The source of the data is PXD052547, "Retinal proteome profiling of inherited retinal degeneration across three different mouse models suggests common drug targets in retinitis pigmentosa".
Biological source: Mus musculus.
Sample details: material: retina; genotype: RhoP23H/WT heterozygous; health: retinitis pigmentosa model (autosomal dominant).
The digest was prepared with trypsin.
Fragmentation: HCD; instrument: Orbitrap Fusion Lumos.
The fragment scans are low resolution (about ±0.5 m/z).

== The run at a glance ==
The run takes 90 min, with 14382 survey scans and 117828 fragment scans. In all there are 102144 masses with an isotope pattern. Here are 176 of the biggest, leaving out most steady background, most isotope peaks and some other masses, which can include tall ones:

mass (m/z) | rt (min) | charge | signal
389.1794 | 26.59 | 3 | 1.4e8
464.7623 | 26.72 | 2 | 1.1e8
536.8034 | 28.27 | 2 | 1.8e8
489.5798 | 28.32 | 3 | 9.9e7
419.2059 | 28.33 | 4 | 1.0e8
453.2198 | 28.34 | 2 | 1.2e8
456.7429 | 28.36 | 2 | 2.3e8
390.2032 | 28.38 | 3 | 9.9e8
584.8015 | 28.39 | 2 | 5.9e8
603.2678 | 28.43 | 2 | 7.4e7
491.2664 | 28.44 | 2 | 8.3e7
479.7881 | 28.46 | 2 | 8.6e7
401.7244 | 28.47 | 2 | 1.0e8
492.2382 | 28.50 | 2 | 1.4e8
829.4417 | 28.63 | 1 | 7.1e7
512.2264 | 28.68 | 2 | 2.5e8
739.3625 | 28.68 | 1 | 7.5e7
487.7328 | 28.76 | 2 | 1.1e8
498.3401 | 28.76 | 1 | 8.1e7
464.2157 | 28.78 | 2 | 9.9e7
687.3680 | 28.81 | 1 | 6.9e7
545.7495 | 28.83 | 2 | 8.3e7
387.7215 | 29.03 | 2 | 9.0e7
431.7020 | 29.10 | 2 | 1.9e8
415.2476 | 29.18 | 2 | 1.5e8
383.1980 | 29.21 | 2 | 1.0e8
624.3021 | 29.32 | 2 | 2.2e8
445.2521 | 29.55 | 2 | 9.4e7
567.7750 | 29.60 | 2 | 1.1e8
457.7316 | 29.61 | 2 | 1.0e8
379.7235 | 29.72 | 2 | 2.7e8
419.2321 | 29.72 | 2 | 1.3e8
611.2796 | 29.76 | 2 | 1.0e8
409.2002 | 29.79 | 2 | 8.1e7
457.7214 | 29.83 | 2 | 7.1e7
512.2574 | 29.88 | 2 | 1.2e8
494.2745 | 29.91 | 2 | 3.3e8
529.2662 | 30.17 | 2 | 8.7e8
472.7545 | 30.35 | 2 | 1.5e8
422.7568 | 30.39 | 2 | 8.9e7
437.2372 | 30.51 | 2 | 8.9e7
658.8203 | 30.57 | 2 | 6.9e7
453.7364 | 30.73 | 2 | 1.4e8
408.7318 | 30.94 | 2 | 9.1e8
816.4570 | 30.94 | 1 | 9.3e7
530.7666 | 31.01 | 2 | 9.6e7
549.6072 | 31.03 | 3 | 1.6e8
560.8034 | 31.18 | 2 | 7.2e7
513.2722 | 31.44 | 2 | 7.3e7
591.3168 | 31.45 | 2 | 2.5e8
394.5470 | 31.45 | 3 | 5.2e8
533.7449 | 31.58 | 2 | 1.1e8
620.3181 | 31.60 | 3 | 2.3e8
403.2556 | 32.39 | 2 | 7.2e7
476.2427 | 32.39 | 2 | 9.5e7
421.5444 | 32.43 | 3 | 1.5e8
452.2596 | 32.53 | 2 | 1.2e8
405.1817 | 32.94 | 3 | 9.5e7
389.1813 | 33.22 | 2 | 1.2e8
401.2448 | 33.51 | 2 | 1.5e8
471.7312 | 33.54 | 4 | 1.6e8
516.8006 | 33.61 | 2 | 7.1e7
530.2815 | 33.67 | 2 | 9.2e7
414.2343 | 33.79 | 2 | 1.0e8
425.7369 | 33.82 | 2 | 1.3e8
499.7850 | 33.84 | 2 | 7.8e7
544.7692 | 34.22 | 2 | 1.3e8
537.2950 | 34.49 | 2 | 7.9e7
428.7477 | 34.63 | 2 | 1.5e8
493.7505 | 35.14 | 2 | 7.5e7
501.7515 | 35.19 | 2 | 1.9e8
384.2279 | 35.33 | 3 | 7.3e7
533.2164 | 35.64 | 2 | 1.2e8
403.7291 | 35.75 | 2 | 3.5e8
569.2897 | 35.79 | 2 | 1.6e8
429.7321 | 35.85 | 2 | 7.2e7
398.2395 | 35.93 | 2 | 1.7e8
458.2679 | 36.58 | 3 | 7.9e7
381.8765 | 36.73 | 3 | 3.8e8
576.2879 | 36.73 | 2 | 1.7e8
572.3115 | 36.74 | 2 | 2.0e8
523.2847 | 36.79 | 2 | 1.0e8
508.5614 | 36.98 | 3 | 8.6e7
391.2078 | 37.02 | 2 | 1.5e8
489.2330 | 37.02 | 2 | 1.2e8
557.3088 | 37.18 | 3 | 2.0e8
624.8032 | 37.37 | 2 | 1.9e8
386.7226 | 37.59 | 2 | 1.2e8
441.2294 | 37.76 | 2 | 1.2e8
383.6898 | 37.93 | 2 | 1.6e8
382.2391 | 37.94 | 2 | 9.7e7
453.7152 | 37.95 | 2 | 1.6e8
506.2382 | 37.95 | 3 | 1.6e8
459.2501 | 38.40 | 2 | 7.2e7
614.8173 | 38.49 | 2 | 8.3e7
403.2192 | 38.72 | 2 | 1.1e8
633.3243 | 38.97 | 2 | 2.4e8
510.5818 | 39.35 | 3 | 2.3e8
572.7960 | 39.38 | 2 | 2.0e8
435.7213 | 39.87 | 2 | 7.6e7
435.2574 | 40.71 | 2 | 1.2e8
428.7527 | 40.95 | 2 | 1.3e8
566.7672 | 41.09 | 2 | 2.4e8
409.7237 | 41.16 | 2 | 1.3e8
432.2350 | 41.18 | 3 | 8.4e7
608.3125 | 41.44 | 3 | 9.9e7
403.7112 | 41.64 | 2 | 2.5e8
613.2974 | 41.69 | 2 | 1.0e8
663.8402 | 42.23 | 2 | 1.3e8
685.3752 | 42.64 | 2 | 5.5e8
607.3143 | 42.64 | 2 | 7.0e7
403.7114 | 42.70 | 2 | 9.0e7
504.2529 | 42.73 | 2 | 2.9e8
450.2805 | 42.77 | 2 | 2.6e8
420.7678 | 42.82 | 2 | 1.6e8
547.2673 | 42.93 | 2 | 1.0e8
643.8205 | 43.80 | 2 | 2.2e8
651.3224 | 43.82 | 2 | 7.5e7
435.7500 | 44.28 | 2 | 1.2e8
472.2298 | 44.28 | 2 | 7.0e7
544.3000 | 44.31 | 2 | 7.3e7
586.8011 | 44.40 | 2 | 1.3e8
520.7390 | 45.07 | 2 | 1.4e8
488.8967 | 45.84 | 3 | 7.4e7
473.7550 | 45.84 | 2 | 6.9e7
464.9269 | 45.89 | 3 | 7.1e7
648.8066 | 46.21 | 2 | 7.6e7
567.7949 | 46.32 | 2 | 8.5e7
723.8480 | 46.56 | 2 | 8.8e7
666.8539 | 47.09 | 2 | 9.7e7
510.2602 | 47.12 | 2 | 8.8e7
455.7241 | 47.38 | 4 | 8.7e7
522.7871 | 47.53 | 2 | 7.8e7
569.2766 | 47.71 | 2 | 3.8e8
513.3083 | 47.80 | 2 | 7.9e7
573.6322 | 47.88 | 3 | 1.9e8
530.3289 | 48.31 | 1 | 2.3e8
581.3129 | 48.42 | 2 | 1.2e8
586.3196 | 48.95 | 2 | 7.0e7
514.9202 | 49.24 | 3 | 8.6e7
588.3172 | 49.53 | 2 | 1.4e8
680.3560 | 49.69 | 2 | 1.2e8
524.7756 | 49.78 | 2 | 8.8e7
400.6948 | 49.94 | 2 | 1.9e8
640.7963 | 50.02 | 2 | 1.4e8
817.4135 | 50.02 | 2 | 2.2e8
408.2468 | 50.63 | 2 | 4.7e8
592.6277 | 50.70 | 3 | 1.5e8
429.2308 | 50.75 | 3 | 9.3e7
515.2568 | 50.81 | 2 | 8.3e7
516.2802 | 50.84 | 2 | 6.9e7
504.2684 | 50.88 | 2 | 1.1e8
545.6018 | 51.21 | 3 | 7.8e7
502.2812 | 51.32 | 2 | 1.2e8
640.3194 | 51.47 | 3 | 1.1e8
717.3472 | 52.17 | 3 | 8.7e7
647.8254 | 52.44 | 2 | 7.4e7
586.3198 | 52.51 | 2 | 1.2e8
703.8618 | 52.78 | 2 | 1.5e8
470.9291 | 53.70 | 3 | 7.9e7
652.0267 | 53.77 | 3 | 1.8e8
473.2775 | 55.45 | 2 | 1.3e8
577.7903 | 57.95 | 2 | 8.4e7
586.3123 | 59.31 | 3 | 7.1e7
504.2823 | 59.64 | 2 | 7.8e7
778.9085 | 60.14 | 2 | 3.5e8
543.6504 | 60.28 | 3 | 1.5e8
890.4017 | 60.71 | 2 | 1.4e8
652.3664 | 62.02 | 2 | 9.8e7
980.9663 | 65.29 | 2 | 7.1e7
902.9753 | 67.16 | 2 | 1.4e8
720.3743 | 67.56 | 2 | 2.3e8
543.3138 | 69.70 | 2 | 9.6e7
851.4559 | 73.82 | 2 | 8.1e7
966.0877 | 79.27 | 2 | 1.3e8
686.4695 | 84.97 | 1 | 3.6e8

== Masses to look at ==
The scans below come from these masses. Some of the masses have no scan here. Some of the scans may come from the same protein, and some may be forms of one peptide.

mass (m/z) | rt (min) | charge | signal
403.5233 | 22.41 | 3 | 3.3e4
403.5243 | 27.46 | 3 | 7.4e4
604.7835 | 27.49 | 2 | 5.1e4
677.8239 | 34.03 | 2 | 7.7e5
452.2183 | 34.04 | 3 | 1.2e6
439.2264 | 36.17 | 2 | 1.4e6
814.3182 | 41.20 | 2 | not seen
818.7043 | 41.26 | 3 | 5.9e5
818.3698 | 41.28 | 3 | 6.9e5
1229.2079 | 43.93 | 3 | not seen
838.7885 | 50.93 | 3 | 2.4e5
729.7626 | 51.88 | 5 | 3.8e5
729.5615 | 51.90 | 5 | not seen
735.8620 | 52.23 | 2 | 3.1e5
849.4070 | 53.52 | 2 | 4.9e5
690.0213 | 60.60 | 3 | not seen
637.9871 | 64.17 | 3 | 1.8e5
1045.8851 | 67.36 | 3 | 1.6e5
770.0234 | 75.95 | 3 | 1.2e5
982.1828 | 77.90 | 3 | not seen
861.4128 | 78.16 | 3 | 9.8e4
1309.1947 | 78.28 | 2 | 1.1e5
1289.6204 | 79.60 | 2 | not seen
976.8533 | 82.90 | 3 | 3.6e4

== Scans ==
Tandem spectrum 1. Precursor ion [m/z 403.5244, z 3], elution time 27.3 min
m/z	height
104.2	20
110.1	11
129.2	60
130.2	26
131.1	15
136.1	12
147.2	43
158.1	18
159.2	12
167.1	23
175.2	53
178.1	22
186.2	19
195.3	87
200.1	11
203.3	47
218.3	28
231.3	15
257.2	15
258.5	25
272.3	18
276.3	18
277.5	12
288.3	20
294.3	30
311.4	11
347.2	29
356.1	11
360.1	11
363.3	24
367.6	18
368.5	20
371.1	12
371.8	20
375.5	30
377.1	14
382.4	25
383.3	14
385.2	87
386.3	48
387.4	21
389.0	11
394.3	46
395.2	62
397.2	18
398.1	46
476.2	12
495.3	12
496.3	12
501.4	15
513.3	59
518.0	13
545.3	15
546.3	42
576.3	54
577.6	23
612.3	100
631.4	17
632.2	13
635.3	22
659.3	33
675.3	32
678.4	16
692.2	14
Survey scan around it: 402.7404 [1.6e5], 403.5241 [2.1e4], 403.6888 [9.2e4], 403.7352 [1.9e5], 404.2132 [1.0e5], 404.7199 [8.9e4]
Annotated peaks: y1 +K at 147.2; y2 +M[Oxidation] at 294.3; y5++ +DRQ at 347.2; y7++ +EE at 476.2; b5 at 631.4; b6++ +R at 394.3; y1-H2O at 129.2
Leading candidate: KEEEDRQM[Oxidation]K
Certainty: 85%
Competing matches: TRNEMTAEEK (prob. 5%)
The fragments do not clearly separate these candidates.
Protein: Golgin subfamily A member 3 (Golga3, P55937)

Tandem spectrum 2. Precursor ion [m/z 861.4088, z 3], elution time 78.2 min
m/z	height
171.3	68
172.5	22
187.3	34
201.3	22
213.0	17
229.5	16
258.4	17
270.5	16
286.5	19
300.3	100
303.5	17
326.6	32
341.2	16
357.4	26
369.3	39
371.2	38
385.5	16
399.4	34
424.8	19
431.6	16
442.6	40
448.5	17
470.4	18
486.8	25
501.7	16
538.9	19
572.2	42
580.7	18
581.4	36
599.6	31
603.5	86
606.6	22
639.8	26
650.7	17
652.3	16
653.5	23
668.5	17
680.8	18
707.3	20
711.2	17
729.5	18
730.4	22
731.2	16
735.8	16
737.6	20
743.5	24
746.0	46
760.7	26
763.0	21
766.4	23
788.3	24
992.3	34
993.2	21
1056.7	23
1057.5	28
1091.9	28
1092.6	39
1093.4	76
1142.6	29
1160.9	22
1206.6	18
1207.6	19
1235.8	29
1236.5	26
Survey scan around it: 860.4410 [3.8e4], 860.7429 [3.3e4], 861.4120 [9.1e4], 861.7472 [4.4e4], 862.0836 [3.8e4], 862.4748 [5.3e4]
Annotated peaks: y5 at 603.5; y6 +Y at 766.4; y16++ at 992.3; y17++ +E at 1056.7; y20++ +EVA at 1206.6; b2 +LG at 171.3; b3 +E at 300.3; b4 +V at 399.4; b5 +A at 470.4; b6 +E at 599.6; b10 at 1207.6; y3-H2O at 357.4; b20++ or y10 at 1160.9
Leading candidate: LGEVAEFWC[Carbamidomethyl]DTIHTGVYPMLSR selected as M+1
Certainty: 30%
Protein: Aryl-hydrocarbon-interacting protein-like 1 (Aipl1, Q924K1), if the peptide is right

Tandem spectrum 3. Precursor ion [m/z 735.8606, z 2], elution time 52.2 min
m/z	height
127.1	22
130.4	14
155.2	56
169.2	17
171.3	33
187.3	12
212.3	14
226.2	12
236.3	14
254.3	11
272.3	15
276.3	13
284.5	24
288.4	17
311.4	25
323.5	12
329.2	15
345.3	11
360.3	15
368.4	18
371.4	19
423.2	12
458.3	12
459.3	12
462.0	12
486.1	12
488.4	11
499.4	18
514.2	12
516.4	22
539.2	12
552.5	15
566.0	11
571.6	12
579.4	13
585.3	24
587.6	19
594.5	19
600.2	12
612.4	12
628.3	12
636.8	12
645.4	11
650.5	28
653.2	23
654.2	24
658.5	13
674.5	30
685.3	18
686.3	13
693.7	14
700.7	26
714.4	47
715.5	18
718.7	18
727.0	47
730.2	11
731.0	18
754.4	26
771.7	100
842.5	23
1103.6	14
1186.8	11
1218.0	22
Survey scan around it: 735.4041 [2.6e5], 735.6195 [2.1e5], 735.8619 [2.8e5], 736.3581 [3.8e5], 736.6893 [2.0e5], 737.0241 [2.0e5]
Annotated peaks: y2 +EK at 276.3; y3 +F at 423.2; y5 +TE at 653.2; y6 +T at 754.4; y9 +YSV at 1103.6; b2 +GP at 155.2; b3 +V at 254.3; b4 +N at 368.4; b3-H2O at 236.3; b5-NH3 at 514.2; a2 at 127.1; a3 at 226.2; y4 or y9++ at 552.5; precursor-H2O++ at 727.0
Leading candidate: GPVNYSVTTEFEK
Certainty: 99%
Protein: GPALPP motifs-containing protein 1 (Gpalpp1, Q69ZC8)

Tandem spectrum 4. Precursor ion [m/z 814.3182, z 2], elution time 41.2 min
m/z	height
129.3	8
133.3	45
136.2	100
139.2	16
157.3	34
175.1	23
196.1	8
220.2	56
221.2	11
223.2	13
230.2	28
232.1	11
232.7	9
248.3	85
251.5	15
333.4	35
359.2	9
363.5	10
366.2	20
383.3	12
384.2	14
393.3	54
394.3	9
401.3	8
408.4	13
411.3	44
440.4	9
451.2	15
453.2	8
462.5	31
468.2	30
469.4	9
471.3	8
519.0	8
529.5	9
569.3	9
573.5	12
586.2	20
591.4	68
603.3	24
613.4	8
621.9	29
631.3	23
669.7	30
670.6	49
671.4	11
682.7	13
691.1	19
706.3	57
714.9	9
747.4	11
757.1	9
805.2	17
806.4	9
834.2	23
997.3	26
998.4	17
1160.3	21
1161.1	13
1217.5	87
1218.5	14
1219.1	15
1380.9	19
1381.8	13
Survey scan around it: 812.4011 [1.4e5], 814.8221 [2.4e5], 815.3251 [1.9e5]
Annotated peaks: y1 +R at 175.1; y2 +G at 232.1; y3 +T at 333.4; y4 +E at 462.5; y5 +E at 591.4; y6 +D at 706.3; y7 +Q at 834.2; y8 +Y at 997.3; y9 +Y at 1160.3; y10 +G at 1217.5; y11++ +Y at 691.1; b2 +C[Carbamidomethyl]S at 248.3; b3 +Y at 411.3; b4 +G at 468.2; b5 +Y at 631.3; y1-H2O at 157.3; b2-H2O at 230.2; b3-H2O at 393.3; b5-H2O at 613.4; a1 at 133.3; a2 at 220.2; a3 at 383.3; a5 at 603.3; precursor-H2O++ at 805.2; immonium Y at 136.2; b3-H2O isotope at 394.3; y8 isotope at 998.4; y10 isotope at 1218.5
Leading candidate: C[Carbamidomethyl]SYGYYQDEETGR
Certainty: 99%
Protein: Tumor necrosis factor receptor superfamily member 16 (Ngfr, Q9Z0W1)

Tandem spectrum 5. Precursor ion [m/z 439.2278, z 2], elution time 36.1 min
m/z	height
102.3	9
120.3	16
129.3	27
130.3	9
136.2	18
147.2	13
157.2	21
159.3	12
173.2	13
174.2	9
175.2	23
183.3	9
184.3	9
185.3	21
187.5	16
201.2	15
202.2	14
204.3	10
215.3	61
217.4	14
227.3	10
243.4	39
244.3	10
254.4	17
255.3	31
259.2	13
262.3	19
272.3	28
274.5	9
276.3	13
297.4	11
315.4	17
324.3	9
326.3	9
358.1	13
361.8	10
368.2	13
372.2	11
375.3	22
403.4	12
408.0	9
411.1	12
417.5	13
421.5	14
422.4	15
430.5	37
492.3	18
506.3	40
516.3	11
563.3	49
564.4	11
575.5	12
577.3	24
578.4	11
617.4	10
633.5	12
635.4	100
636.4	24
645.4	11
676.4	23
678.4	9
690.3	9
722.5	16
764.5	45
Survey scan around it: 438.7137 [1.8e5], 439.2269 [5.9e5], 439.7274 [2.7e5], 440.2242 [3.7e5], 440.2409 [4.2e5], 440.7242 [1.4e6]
Annotated peaks: y1 +R at 175.2; y2 +T at 276.3; y3 +V at 375.3; y4 +M at 506.3; y5 +E at 635.4; y6 +E at 764.5; b2 +LE at 243.4; b3 +E at 372.2; y2-NH3 at 259.2; y5-H2O at 617.4; a2 at 215.3; precursor-H2O++ at 430.5; y5 isotope at 636.4
Leading candidate: LEEMVTR
Certainty: 95%
Protein: Tumor susceptibility gene 101 protein (Tsg101, Q61187)

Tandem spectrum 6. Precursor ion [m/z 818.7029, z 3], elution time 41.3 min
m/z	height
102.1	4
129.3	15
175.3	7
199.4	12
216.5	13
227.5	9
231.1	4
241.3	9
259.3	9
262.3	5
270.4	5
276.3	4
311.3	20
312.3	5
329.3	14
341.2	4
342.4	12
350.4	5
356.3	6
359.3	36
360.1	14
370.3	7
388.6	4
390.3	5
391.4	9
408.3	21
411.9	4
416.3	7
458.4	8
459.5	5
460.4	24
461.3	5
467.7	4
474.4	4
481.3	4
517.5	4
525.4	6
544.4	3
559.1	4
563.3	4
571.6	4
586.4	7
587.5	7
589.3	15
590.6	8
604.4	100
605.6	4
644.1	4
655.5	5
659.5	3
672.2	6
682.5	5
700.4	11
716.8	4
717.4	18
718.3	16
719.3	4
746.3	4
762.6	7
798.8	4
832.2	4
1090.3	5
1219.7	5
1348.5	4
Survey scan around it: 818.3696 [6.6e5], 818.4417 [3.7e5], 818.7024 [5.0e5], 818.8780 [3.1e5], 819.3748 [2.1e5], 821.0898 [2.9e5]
Annotated peaks: y1 +R at 175.3; y2 +S at 262.3; y3 +P at 359.3; y4 +T at 460.4; y5 +E at 589.3; y6 +Q at 717.4; y8++ +ED at 481.3; y10 +EE at 1219.7; y11 +E at 1348.5; b2 +SK at 216.5; b3 +L at 329.3; b12++ at 682.5; y3-H2O at 341.2; y3-NH3 at 342.4; b2-NH3 at 199.4; b3-H2O at 311.3; b4-H2O at 408.3; b8-H2O++ at 458.4; b6-H2O or y6-NH3 at 700.4; y4 isotope at 461.3
Leading candidate: SKLPEYSQTAEEEEDQETPSR selected as M+1
Certainty: 90%
Protein: Apoptotic chromatin condensation inducer in the nucleus (Acin1, Q9JIX8)

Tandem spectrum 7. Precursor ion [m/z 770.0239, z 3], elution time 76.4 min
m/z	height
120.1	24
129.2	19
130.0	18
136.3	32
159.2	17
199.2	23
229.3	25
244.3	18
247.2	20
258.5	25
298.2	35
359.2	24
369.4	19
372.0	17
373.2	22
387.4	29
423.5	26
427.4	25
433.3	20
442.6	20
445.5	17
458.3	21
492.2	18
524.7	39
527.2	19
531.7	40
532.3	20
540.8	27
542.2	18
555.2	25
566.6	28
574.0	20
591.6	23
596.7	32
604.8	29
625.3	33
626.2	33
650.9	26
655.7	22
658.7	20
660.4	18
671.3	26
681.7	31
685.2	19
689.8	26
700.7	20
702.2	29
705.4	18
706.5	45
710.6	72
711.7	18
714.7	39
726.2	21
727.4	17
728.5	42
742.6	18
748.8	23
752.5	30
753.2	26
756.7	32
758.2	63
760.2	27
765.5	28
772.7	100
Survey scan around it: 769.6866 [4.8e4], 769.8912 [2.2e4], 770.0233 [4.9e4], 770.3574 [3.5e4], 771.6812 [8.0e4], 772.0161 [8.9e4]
Annotated peaks: y3 +M[Oxidation]EK at 423.5; y4 +T at 524.7; y5 +T at 625.3; y6 +F at 772.7; b2 +WG at 244.3; b11++ at 596.7; b13-H2O++ at 681.7; immonium F at 120.1; immonium Y at 136.3
Leading candidate: WGEAGAEYVVESTGVFTTM[Oxidation]EK selected as M+1
Certainty: 60%
Protein: Glyceraldehyde-3-phosphate dehydrogenase (Gapdh, P16858), if the peptide is right

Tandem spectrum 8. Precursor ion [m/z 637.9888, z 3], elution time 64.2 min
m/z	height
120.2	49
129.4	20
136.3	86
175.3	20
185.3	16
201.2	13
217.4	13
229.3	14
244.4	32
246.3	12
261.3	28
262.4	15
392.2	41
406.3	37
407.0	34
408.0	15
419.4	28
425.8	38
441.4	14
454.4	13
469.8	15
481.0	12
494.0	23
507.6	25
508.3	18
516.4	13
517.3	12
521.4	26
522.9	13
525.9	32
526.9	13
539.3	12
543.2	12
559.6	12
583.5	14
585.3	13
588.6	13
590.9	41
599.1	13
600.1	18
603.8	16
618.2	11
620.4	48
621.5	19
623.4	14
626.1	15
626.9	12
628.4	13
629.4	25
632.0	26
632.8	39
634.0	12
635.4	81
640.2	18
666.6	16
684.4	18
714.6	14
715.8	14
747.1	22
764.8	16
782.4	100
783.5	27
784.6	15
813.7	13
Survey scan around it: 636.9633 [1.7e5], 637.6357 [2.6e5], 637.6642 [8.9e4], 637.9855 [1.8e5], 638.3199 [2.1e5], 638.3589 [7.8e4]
Annotated peaks: y1 +R at 175.3; y4 +GSS at 406.3; y5 +D at 521.4; y6 +N at 635.4; y7 +F at 782.4; y8++ +V at 441.4; y9++ +Y at 522.9; b2 +DL at 229.3; b4 +KP at 454.4; b9++ at 516.4; b8-H2O++ at 425.8; a2 at 201.2; immonium F at 120.2; immonium Y at 136.3; y7 isotope at 783.5
Leading candidate: DLKPVLDSYVFNDGSSR
Certainty: 99%
Protein: Tumor susceptibility gene 101 protein (Tsg101, Q61187)

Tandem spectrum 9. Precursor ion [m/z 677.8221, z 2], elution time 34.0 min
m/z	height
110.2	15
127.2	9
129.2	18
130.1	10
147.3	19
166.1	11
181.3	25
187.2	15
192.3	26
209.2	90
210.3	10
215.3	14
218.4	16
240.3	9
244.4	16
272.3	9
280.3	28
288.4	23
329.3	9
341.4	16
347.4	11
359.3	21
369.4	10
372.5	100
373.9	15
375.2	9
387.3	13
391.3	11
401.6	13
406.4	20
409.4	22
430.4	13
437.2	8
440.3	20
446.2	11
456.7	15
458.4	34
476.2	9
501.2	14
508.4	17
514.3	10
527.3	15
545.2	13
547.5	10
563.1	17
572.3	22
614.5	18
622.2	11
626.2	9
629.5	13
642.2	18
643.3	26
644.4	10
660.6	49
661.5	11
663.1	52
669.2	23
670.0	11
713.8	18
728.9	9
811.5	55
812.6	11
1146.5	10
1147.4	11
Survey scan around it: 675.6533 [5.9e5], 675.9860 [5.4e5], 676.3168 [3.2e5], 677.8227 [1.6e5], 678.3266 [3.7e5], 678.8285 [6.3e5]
Annotated peaks: y1 +K at 147.3; y2 +A at 218.4; y3 +E at 347.4; y5 +AE at 547.5; b2 +AH at 209.2; b3 +A at 280.3; b4 +E at 409.4; b5 +V at 508.4; y1-H2O at 129.2; y3-H2O at 329.3; y4-H2O at 458.4; b4-H2O at 391.3; a2 at 181.3; precursor-H2O++ at 669.2; immonium H at 110.2
Leading candidate: AHAEVWNAEEAK
Certainty: 99%
Protein: Aryl-hydrocarbon-interacting protein-like 1 (Aipl1, Q924K1)

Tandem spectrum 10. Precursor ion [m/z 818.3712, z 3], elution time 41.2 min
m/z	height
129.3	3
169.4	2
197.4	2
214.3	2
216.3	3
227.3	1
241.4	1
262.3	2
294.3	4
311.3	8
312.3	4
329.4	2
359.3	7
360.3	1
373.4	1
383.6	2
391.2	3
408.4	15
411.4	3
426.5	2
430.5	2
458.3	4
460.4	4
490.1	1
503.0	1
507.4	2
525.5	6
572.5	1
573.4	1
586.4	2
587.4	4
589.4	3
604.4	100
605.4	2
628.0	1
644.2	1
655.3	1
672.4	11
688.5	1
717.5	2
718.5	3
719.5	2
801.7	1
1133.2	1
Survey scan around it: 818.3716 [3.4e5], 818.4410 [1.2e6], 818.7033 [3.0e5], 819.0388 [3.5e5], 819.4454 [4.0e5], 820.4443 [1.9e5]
Annotated peaks: y3 +PSR at 359.3; y4 +T at 460.4; y5 +E at 589.4; y6 +Q at 717.5; b2 +SK at 216.3; b3 +L at 329.4; b6 +PEY at 718.5; b3-H2O at 311.3; b4-H2O at 408.4; y3 isotope at 360.3
Leading candidate: SKLPEYSQTAEEEEDQETPSR
Certainty: 90%
Protein: Apoptotic chromatin condensation inducer in the nucleus (Acin1, Q9JIX8)

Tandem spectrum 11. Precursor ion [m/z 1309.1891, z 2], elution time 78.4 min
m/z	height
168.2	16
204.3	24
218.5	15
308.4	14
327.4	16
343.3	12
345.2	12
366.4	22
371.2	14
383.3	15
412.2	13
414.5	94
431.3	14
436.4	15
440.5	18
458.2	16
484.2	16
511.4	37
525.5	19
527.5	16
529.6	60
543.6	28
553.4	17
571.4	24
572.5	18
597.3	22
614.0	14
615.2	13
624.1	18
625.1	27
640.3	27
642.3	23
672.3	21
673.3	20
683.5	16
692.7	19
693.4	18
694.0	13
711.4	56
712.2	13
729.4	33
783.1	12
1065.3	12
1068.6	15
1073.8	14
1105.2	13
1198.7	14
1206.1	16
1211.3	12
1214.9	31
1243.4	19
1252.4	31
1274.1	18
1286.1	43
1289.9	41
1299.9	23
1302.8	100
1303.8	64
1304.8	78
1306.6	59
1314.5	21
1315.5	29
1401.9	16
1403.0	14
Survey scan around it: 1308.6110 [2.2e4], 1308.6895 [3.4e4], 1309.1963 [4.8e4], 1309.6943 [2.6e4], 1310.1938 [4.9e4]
Annotated peaks: y4 at 414.5; y6 +EE at 672.3; y12 at 1302.8; y13 +V at 1401.9; y25++ at 1252.4; b5 at 458.2; b6 +L at 571.4; b7 +A at 642.3; b8 +S at 729.4; b6-H2O at 553.4; b8-H2O at 711.4; b13-NH3 at 1198.7; y5 or a6 at 543.6; precursor-H2O++ at 1299.9; y12 isotope at 1303.8; y13 isotope at 1403.0
Leading candidate: LSAGELASLSASQVPTALTFEEPVAK selected as M+1
Certainty: 90%
Protein: Microtubule-associated protein (Map4, E9PZ43)

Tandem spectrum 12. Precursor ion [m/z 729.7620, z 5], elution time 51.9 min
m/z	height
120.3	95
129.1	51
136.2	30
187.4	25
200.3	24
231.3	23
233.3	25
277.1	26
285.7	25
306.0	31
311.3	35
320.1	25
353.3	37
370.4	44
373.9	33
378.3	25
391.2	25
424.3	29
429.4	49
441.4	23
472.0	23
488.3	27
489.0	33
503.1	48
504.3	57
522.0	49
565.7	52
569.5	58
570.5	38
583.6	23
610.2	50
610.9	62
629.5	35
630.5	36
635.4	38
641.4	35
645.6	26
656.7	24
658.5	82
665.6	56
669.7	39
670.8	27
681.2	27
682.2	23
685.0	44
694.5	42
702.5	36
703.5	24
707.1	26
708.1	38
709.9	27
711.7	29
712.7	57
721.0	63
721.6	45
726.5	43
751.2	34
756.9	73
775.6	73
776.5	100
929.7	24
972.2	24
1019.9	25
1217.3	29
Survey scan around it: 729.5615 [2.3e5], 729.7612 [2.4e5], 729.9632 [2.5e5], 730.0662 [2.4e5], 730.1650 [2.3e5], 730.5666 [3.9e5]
Annotated peaks: y6 at 610.2; y7 +A at 681.2; y10++ +HSH at 522.0; y13++ +AGS at 629.5; y20+++ at 669.7; y21+++ +V at 702.5; y22+++ +Y at 756.9; b3 +KLQ at 370.4; b4 +A at 441.4; b5++ +Q[Deamidated] at 285.7; b4-NH3 at 424.3; b17-H2O++ at 972.2; precursor-H2O^5 at 726.5; immonium F at 120.3; immonium Y at 136.2
Leading candidate: KLQAQ[Deamidated]C[Carbamidomethyl]QFLSDGYVAHLGQLEAGSHSHAPSGPPR
Certainty: 25%
Competing matches: KLQAQC[Carbamidomethyl]Q[Deamidated]FLSDGYVAHLGQLEAGSHSHAPSGPPR (prob. 20%); KLQAQC[Carbamidomethyl]QFLSDGYVAHLGQLEAGSHSHAPSGPPR selected as M+1 (prob. 20%); KLQAQC[Carbamidomethyl]QFLSDGYVAHLGQ[Deamidated]LEAGSHSHAPSGPPR (prob. 15%)
Protein: Membrane-associated phosphatidylinositol transfer protein 1 (Pitpnm1, O35954), if the peptide is right

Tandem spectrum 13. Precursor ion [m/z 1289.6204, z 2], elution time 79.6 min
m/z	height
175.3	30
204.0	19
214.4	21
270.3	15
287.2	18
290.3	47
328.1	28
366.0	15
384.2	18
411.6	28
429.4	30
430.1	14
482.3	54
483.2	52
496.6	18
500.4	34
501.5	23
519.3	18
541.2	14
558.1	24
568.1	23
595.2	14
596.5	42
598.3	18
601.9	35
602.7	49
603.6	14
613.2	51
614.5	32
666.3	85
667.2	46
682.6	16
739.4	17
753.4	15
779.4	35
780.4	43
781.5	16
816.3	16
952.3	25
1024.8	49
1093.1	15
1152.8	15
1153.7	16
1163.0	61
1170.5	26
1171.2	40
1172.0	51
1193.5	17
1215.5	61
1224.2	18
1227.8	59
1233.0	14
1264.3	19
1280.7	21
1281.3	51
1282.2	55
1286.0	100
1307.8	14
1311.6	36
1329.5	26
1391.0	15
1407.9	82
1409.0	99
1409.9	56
Annotated peaks: y1 +R at 175.3; y2 +D at 290.3; y6 at 780.4; y11 at 1311.6; y12 +P at 1409.0; y22++ at 1233.0; b2 +NV at 214.4; b3 +N at 328.1; b4 +T at 429.4; b5 +A at 500.4; b6 +L at 613.2; b11 at 1170.5; b5-H2O at 482.3; b6-H2O at 595.2; b11-NH3 at 1153.7; precursor-H2O++ at 1280.7; y6 isotope at 781.5; y12 isotope at 1409.9
Leading candidate: NVNTALNTTQIPSSIEDIFN[Deamidated]DDR
Certainty: 40%
Competing matches: NVNTALNTTQIPSSIEDIFNDDR selected as M+1 (prob. 5%)
Protein: NEDD8-activating enzyme E1 regulatory subunit (Nae1, Q8VBW6), if the peptide is right

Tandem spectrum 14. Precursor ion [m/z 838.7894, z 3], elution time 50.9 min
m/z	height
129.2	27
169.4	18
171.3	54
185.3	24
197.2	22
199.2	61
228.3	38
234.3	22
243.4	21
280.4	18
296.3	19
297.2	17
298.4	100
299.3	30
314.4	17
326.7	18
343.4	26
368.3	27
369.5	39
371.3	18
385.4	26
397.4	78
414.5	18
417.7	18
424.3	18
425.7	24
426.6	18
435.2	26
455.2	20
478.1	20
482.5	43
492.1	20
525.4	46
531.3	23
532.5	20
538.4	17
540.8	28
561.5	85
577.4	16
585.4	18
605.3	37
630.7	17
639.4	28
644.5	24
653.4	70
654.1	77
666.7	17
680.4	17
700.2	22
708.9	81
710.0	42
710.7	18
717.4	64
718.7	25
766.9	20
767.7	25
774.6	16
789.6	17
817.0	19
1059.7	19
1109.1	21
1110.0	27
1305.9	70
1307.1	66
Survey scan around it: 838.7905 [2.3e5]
Annotated peaks: y2 +SK at 234.3; y7 at 717.4; y11++ at 561.5; y22++ at 1109.1; b2 +TP at 199.2; b3 +V at 298.4; b4 +V at 397.4; b5 +Q at 525.4; b6 +N at 639.4; y1-H2O at 129.2; a2 at 171.3; b13-H2O++ or y13-H2O++ at 644.5; y13++ or b13++ at 653.4; y13 or b13 at 1305.9
Leading candidate: TPVVQNAASIVQPSPAHVGQQGLSK selected as M+1
Certainty: 85%
Protein: Transcriptional repressor p66-beta (Gatad2b, Q8VHR5)

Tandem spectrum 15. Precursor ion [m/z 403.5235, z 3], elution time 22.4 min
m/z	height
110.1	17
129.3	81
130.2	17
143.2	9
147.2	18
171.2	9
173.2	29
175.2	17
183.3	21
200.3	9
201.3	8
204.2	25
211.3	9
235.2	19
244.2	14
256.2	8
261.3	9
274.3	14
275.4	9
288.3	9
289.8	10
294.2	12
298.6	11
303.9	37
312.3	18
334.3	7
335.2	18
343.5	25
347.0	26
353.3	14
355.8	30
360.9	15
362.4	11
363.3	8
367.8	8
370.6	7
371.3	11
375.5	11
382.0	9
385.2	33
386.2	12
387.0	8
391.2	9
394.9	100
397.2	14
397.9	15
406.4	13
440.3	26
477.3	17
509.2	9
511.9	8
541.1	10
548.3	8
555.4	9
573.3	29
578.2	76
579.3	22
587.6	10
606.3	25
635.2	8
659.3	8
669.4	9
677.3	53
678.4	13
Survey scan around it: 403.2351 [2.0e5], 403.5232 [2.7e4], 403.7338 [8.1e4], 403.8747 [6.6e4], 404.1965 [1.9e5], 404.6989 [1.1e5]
Annotated peaks: y1 +K at 147.2; y2 +M[Oxidation] at 294.2; y4 +RQ at 578.2; y4++ at 289.8; b6-H2O++ at 385.2; y1-H2O or b2++ at 129.3; y4 isotope at 579.3
Leading candidate: KEEEDRQM[Oxidation]K
Certainty: 99%
Protein: Golgin subfamily A member 3 (Golga3, P55937)

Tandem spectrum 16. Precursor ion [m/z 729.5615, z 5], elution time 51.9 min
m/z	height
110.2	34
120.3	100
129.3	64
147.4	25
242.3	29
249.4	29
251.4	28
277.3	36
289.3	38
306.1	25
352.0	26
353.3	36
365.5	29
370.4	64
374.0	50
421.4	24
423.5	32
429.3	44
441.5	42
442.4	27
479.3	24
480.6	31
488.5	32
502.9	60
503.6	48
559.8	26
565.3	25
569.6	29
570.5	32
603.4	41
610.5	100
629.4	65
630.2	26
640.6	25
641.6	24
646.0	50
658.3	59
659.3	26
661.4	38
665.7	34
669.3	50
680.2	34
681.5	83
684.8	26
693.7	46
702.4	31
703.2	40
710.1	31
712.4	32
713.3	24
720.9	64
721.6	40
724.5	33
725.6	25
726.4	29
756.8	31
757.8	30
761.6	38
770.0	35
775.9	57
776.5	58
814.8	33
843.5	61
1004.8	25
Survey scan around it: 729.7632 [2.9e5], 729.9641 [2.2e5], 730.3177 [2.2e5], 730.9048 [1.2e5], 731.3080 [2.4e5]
Annotated peaks: y6 at 610.5; y6++ at 306.1; y7 +A at 681.5; y11++ at 565.3; y19+++ at 646.0; b2 +KL at 242.3; b3 +Q at 370.4; b4 +A at 441.5; b5 +Q at 569.6; b6++ +C[Carbamidomethyl] at 365.5; b8 +QF at 1004.8; b8++ at 502.9; precursor-H2O^5 at 726.4; immonium H at 110.2; immonium F at 120.3
Leading candidate: KLQAQC[Carbamidomethyl]QFLSDGYVAHLGQLEAGSHSHAPSGPPR
Certainty: 99%
Protein: Membrane-associated phosphatidylinositol transfer protein 1 (Pitpnm1, O35954)

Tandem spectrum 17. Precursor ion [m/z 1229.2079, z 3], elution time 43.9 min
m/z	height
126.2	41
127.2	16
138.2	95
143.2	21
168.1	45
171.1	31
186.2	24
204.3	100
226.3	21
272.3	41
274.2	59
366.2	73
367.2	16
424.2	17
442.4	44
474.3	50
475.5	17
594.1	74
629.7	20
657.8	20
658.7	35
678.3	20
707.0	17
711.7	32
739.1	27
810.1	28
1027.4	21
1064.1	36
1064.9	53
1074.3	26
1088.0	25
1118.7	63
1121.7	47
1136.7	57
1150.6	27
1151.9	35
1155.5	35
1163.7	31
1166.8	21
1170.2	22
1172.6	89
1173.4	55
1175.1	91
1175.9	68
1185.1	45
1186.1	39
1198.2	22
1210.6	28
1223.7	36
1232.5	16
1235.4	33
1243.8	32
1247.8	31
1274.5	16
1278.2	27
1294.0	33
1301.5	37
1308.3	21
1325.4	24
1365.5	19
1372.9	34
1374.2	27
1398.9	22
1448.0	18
Annotated peaks: y2++ +KK at 138.2; y27+++ at 1136.7; b10++ at 657.8; b16++ at 1064.9
Leading candidate: YNEYDEELEEDYEYEDDETEGEIRVRPKK selected as M+1
Certainty: 40%
Protein: Transcription elongation factor SPT6 (Supt6h, Q62383), if the peptide is right

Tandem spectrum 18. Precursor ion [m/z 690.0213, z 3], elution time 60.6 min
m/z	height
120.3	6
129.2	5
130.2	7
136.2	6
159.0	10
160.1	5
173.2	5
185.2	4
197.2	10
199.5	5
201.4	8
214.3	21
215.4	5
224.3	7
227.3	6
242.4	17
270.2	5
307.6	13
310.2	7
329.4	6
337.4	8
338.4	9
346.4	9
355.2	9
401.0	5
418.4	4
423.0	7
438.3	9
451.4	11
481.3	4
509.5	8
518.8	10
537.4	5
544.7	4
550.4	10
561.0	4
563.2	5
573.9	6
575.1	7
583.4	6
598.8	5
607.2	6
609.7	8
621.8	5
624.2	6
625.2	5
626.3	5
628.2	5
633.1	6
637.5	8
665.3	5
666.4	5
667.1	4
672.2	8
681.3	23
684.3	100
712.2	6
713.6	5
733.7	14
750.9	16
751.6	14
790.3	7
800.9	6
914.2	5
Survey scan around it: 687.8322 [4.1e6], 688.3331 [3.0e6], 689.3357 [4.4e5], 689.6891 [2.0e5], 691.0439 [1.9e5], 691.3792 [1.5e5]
Annotated peaks: y2 +C[Carbamidomethyl]K at 307.6; y3 +M at 438.3; y4 +V at 537.4; y6 +PV at 733.7; y13++ at 751.6; y16++ +ILV at 914.2; b2 +QL at 242.4; b3 +I at 355.2; b9++ at 518.8; b3-NH3 at 338.4; a2 at 214.3; precursor-H2O+++ at 684.3
Leading candidate: QLILVGDHC[Carbamidomethyl]Q[Deamidated]LGPVVMC[Carbamidomethyl]K
Certainty: 85%
Competing matches: QLILVGDHC[Carbamidomethyl]QLGPVVMC[Carbamidomethyl]K selected as M+1 (prob. 10%)
Deamidation and a 13C precursor both add about 1 Da.
Protein: Regulator of nonsense transcripts 1 (Upf1, Q9EPU0)

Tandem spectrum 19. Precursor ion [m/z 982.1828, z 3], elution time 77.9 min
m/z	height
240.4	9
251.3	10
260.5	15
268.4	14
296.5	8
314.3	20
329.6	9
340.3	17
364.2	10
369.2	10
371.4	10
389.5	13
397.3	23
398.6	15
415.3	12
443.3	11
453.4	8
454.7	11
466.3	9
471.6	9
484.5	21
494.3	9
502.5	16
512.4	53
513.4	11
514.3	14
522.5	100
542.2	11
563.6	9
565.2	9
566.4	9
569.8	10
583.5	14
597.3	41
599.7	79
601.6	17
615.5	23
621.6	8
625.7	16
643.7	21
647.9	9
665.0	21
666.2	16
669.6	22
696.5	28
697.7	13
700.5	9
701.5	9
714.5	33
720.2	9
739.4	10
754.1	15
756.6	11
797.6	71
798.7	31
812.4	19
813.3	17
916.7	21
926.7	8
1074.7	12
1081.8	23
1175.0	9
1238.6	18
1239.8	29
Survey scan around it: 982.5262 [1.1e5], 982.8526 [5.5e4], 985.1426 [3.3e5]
Annotated peaks: y2 +LK at 260.5; y3 +E at 389.5; y4 +L at 502.5; y5 +P at 599.7; y6 +T at 700.5; y7 +P at 797.6; y10 +GVQ at 1081.8; y13++ +EDL at 720.2; b2 +IH at 251.3; b3 +I at 364.2; b5 +SD at 566.4; b7 +VM[Oxidation] at 812.4; b10++ +PTD at 563.6; y3-H2O at 371.4; y4-H2O at 484.5; y7 isotope at 798.7
Leading candidate: IHISDVM[Oxidation]PTDLPGLEDLGVQPTPLELK selected as M+1
Certainty: 70%
Competing matches: IHISDVM[Oxidation]PTDLPGLEDLGVQ[Deamidated]PTPLELK (prob. 15%)
Deamidation and a 13C precursor both add about 1 Da.
Protein: NADH dehydrogenase [ubiquinone] 1 alpha subcomplex subunit 9, mitochondrial (Ndufa9, Q9DC69)

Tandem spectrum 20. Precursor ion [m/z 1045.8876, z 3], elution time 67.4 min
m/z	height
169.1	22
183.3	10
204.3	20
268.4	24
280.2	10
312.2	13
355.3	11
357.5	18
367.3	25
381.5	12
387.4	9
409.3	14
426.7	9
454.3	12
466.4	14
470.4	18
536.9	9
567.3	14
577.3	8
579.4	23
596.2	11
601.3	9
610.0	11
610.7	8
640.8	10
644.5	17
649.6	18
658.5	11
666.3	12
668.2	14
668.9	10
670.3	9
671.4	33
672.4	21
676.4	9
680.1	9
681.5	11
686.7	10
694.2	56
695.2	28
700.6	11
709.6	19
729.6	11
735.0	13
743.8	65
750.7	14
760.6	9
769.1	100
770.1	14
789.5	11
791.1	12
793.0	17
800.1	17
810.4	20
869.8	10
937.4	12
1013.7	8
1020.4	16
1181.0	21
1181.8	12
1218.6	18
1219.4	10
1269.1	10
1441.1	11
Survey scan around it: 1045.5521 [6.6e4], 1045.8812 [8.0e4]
Annotated peaks: y2 +GK at 204.3; y6 at 671.4; y15++ at 769.1; b8 at 810.4; b9++ +P at 454.3; b10 +L at 1020.4; b12 +PT at 1218.6; b12++ at 610.0; b13++ +P at 658.5; b14++ +A at 694.2; b15++ +V at 743.8; b16++ +L at 800.1; b16-H2O++ at 791.1; b7++ or b4-H2O at 355.3
Leading candidate: GDLSQHATPLPTPAVLPGDSPITPTPEQIGK selected as M+1
Certainty: 90%
Protein: Target of Myb1 membrane trafficking protein (Tom1, O88746)

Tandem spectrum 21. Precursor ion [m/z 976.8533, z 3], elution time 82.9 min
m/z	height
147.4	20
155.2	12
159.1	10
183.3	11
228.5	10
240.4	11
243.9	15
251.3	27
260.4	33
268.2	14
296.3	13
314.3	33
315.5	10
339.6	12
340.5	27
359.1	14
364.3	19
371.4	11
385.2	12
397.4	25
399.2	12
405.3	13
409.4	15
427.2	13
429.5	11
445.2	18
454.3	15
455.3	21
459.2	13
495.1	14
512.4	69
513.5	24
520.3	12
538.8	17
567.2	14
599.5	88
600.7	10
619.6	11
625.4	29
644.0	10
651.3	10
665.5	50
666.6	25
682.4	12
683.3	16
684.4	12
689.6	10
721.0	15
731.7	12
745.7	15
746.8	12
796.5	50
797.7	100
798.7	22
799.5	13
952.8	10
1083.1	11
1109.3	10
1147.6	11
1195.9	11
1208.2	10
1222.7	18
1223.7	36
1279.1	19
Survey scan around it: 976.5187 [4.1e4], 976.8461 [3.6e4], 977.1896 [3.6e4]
Annotated peaks: y1 +K at 147.4; y2 +L at 260.4; y5 +PLE at 599.5; y7 +PT at 797.7; b2 +IH at 251.3; b3 +I at 364.3; b6 +SDV at 665.5; b7 +M at 796.5; b11 at 1222.7; b14++ +PGL at 745.7; b18++ at 952.8; y3-H2O at 371.4; b6 isotope at 666.6; y7 isotope at 798.7
Leading candidate: IHISDVMPTDLPGLEDLGVQPTPLELK selected as M+1
Certainty: 80%
Competing matches: IHISDVMPTDLPGLEDLGVQ[Deamidated]PTPLELK (prob. 5%)
Deamidation and a 13C precursor both add about 1 Da.
Protein: NADH dehydrogenase [ubiquinone] 1 alpha subcomplex subunit 9, mitochondrial (Ndufa9, Q9DC69)

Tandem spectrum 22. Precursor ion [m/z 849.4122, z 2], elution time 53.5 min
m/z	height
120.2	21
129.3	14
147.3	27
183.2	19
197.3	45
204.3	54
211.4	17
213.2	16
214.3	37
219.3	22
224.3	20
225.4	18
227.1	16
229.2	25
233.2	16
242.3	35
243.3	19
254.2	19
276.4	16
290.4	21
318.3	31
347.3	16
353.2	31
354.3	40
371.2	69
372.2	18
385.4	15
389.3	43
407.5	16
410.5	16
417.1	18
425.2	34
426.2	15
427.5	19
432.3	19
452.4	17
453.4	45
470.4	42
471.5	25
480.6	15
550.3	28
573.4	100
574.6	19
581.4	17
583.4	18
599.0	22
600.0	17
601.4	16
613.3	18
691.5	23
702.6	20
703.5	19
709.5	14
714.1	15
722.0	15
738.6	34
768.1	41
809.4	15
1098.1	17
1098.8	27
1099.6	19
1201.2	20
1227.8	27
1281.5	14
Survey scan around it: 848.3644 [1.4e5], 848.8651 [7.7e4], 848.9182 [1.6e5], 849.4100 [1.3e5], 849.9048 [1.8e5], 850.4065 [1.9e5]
Annotated peaks: y1 +K at 147.3; y2 +E at 276.4; y3 +A at 347.3; y5 +PE at 573.4; y6 +E at 702.6; y10 at 1098.8; y11 +E at 1227.8; b2 +QL at 242.3; b3 +E at 371.2; b4 +V at 470.4; y1-H2O at 129.3; b2-H2O at 224.3; b3-H2O at 353.2; b3-NH3 at 354.3; b4-H2O at 452.4; b4-NH3 at 453.4; b5-H2O at 581.4; a2 at 214.3; b3 isotope at 372.2; y10 isotope at 1099.6
Leading candidate: QLEVEPEGLEPEAEK selected as M+1
Certainty: 45%
Protein: Lon protease homolog, mitochondrial (Lonp1, Q8CGK3), if the peptide is right

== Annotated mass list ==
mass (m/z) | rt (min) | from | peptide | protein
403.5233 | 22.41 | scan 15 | KEEEDRQM[Oxidation]K | Golga3
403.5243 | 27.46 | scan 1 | KEEEDRQM[Oxidation]K | Golga3
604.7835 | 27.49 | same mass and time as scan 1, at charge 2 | KEEEDRQM[Oxidation]K | Golga3
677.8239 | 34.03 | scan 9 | AHAEVWNAEEAK | Aipl1
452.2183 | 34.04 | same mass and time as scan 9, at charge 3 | AHAEVWNAEEAK | Aipl1
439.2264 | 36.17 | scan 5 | LEEMVTR | Tsg101
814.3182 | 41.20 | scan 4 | C[Carbamidomethyl]SYGYYQDEETGR | Ngfr
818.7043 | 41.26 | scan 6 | SKLPEYSQTAEEEEDQETPSR selected as M+1 | Acin1
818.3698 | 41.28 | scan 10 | SKLPEYSQTAEEEEDQETPSR | Acin1
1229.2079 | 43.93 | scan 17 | YNEYDEELEEDYEYEDDETEGEIRVRPKK selected as M+1 (only a guess) | Supt6h, if the peptide is right
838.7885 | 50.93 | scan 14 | TPVVQNAASIVQPSPAHVGQQGLSK selected as M+1 | Gatad2b
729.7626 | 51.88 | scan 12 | KLQAQ[Deamidated]C[Carbamidomethyl]QFLSDGYVAHLGQLEAGSHSHAPSGPPR (only a guess) | Pitpnm1, if the peptide is right
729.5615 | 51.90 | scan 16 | KLQAQC[Carbamidomethyl]QFLSDGYVAHLGQLEAGSHSHAPSGPPR | Pitpnm1
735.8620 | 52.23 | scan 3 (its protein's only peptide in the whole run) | GPVNYSVTTEFEK | Gpalpp1 (rests on one peptide)
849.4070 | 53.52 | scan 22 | QLEVEPEGLEPEAEK selected as M+1 (only a guess) | Lonp1, if the peptide is right
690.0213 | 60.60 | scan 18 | QLILVGDHC[Carbamidomethyl]Q[Deamidated]LGPVVMC[Carbamidomethyl]K | Upf1
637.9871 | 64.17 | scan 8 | DLKPVLDSYVFNDGSSR | Tsg101
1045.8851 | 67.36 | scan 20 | GDLSQHATPLPTPAVLPGDSPITPTPEQIGK selected as M+1 | Tom1
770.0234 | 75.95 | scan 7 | WGEAGAEYVVESTGVFTTM[Oxidation]EK selected as M+1 (uncertain) | Gapdh, if the peptide is right
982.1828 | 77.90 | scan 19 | IHISDVM[Oxidation]PTDLPGLEDLGVQPTPLELK selected as M+1 (uncertain) | Ndufa9
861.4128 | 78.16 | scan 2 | LGEVAEFWC[Carbamidomethyl]DTIHTGVYPMLSR selected as M+1 (only a guess) | Aipl1, if the peptide is right
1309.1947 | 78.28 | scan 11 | LSAGELASLSASQVPTALTFEEPVAK selected as M+1 | Map4
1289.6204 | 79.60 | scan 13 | NVNTALNTTQIPSSIEDIFN[Deamidated]DDR (only a guess) | Nae1, if the peptide is right
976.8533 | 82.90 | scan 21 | IHISDVMPTDLPGLEDLGVQPTPLELK selected as M+1 (uncertain) | Ndufa9

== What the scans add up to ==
- Scans 5 and 8: 2 peptides of Tumor susceptibility gene 101 protein (Tsg101, Q61187). These scans cover residues 34-50 and 271-277 of its 391 residues.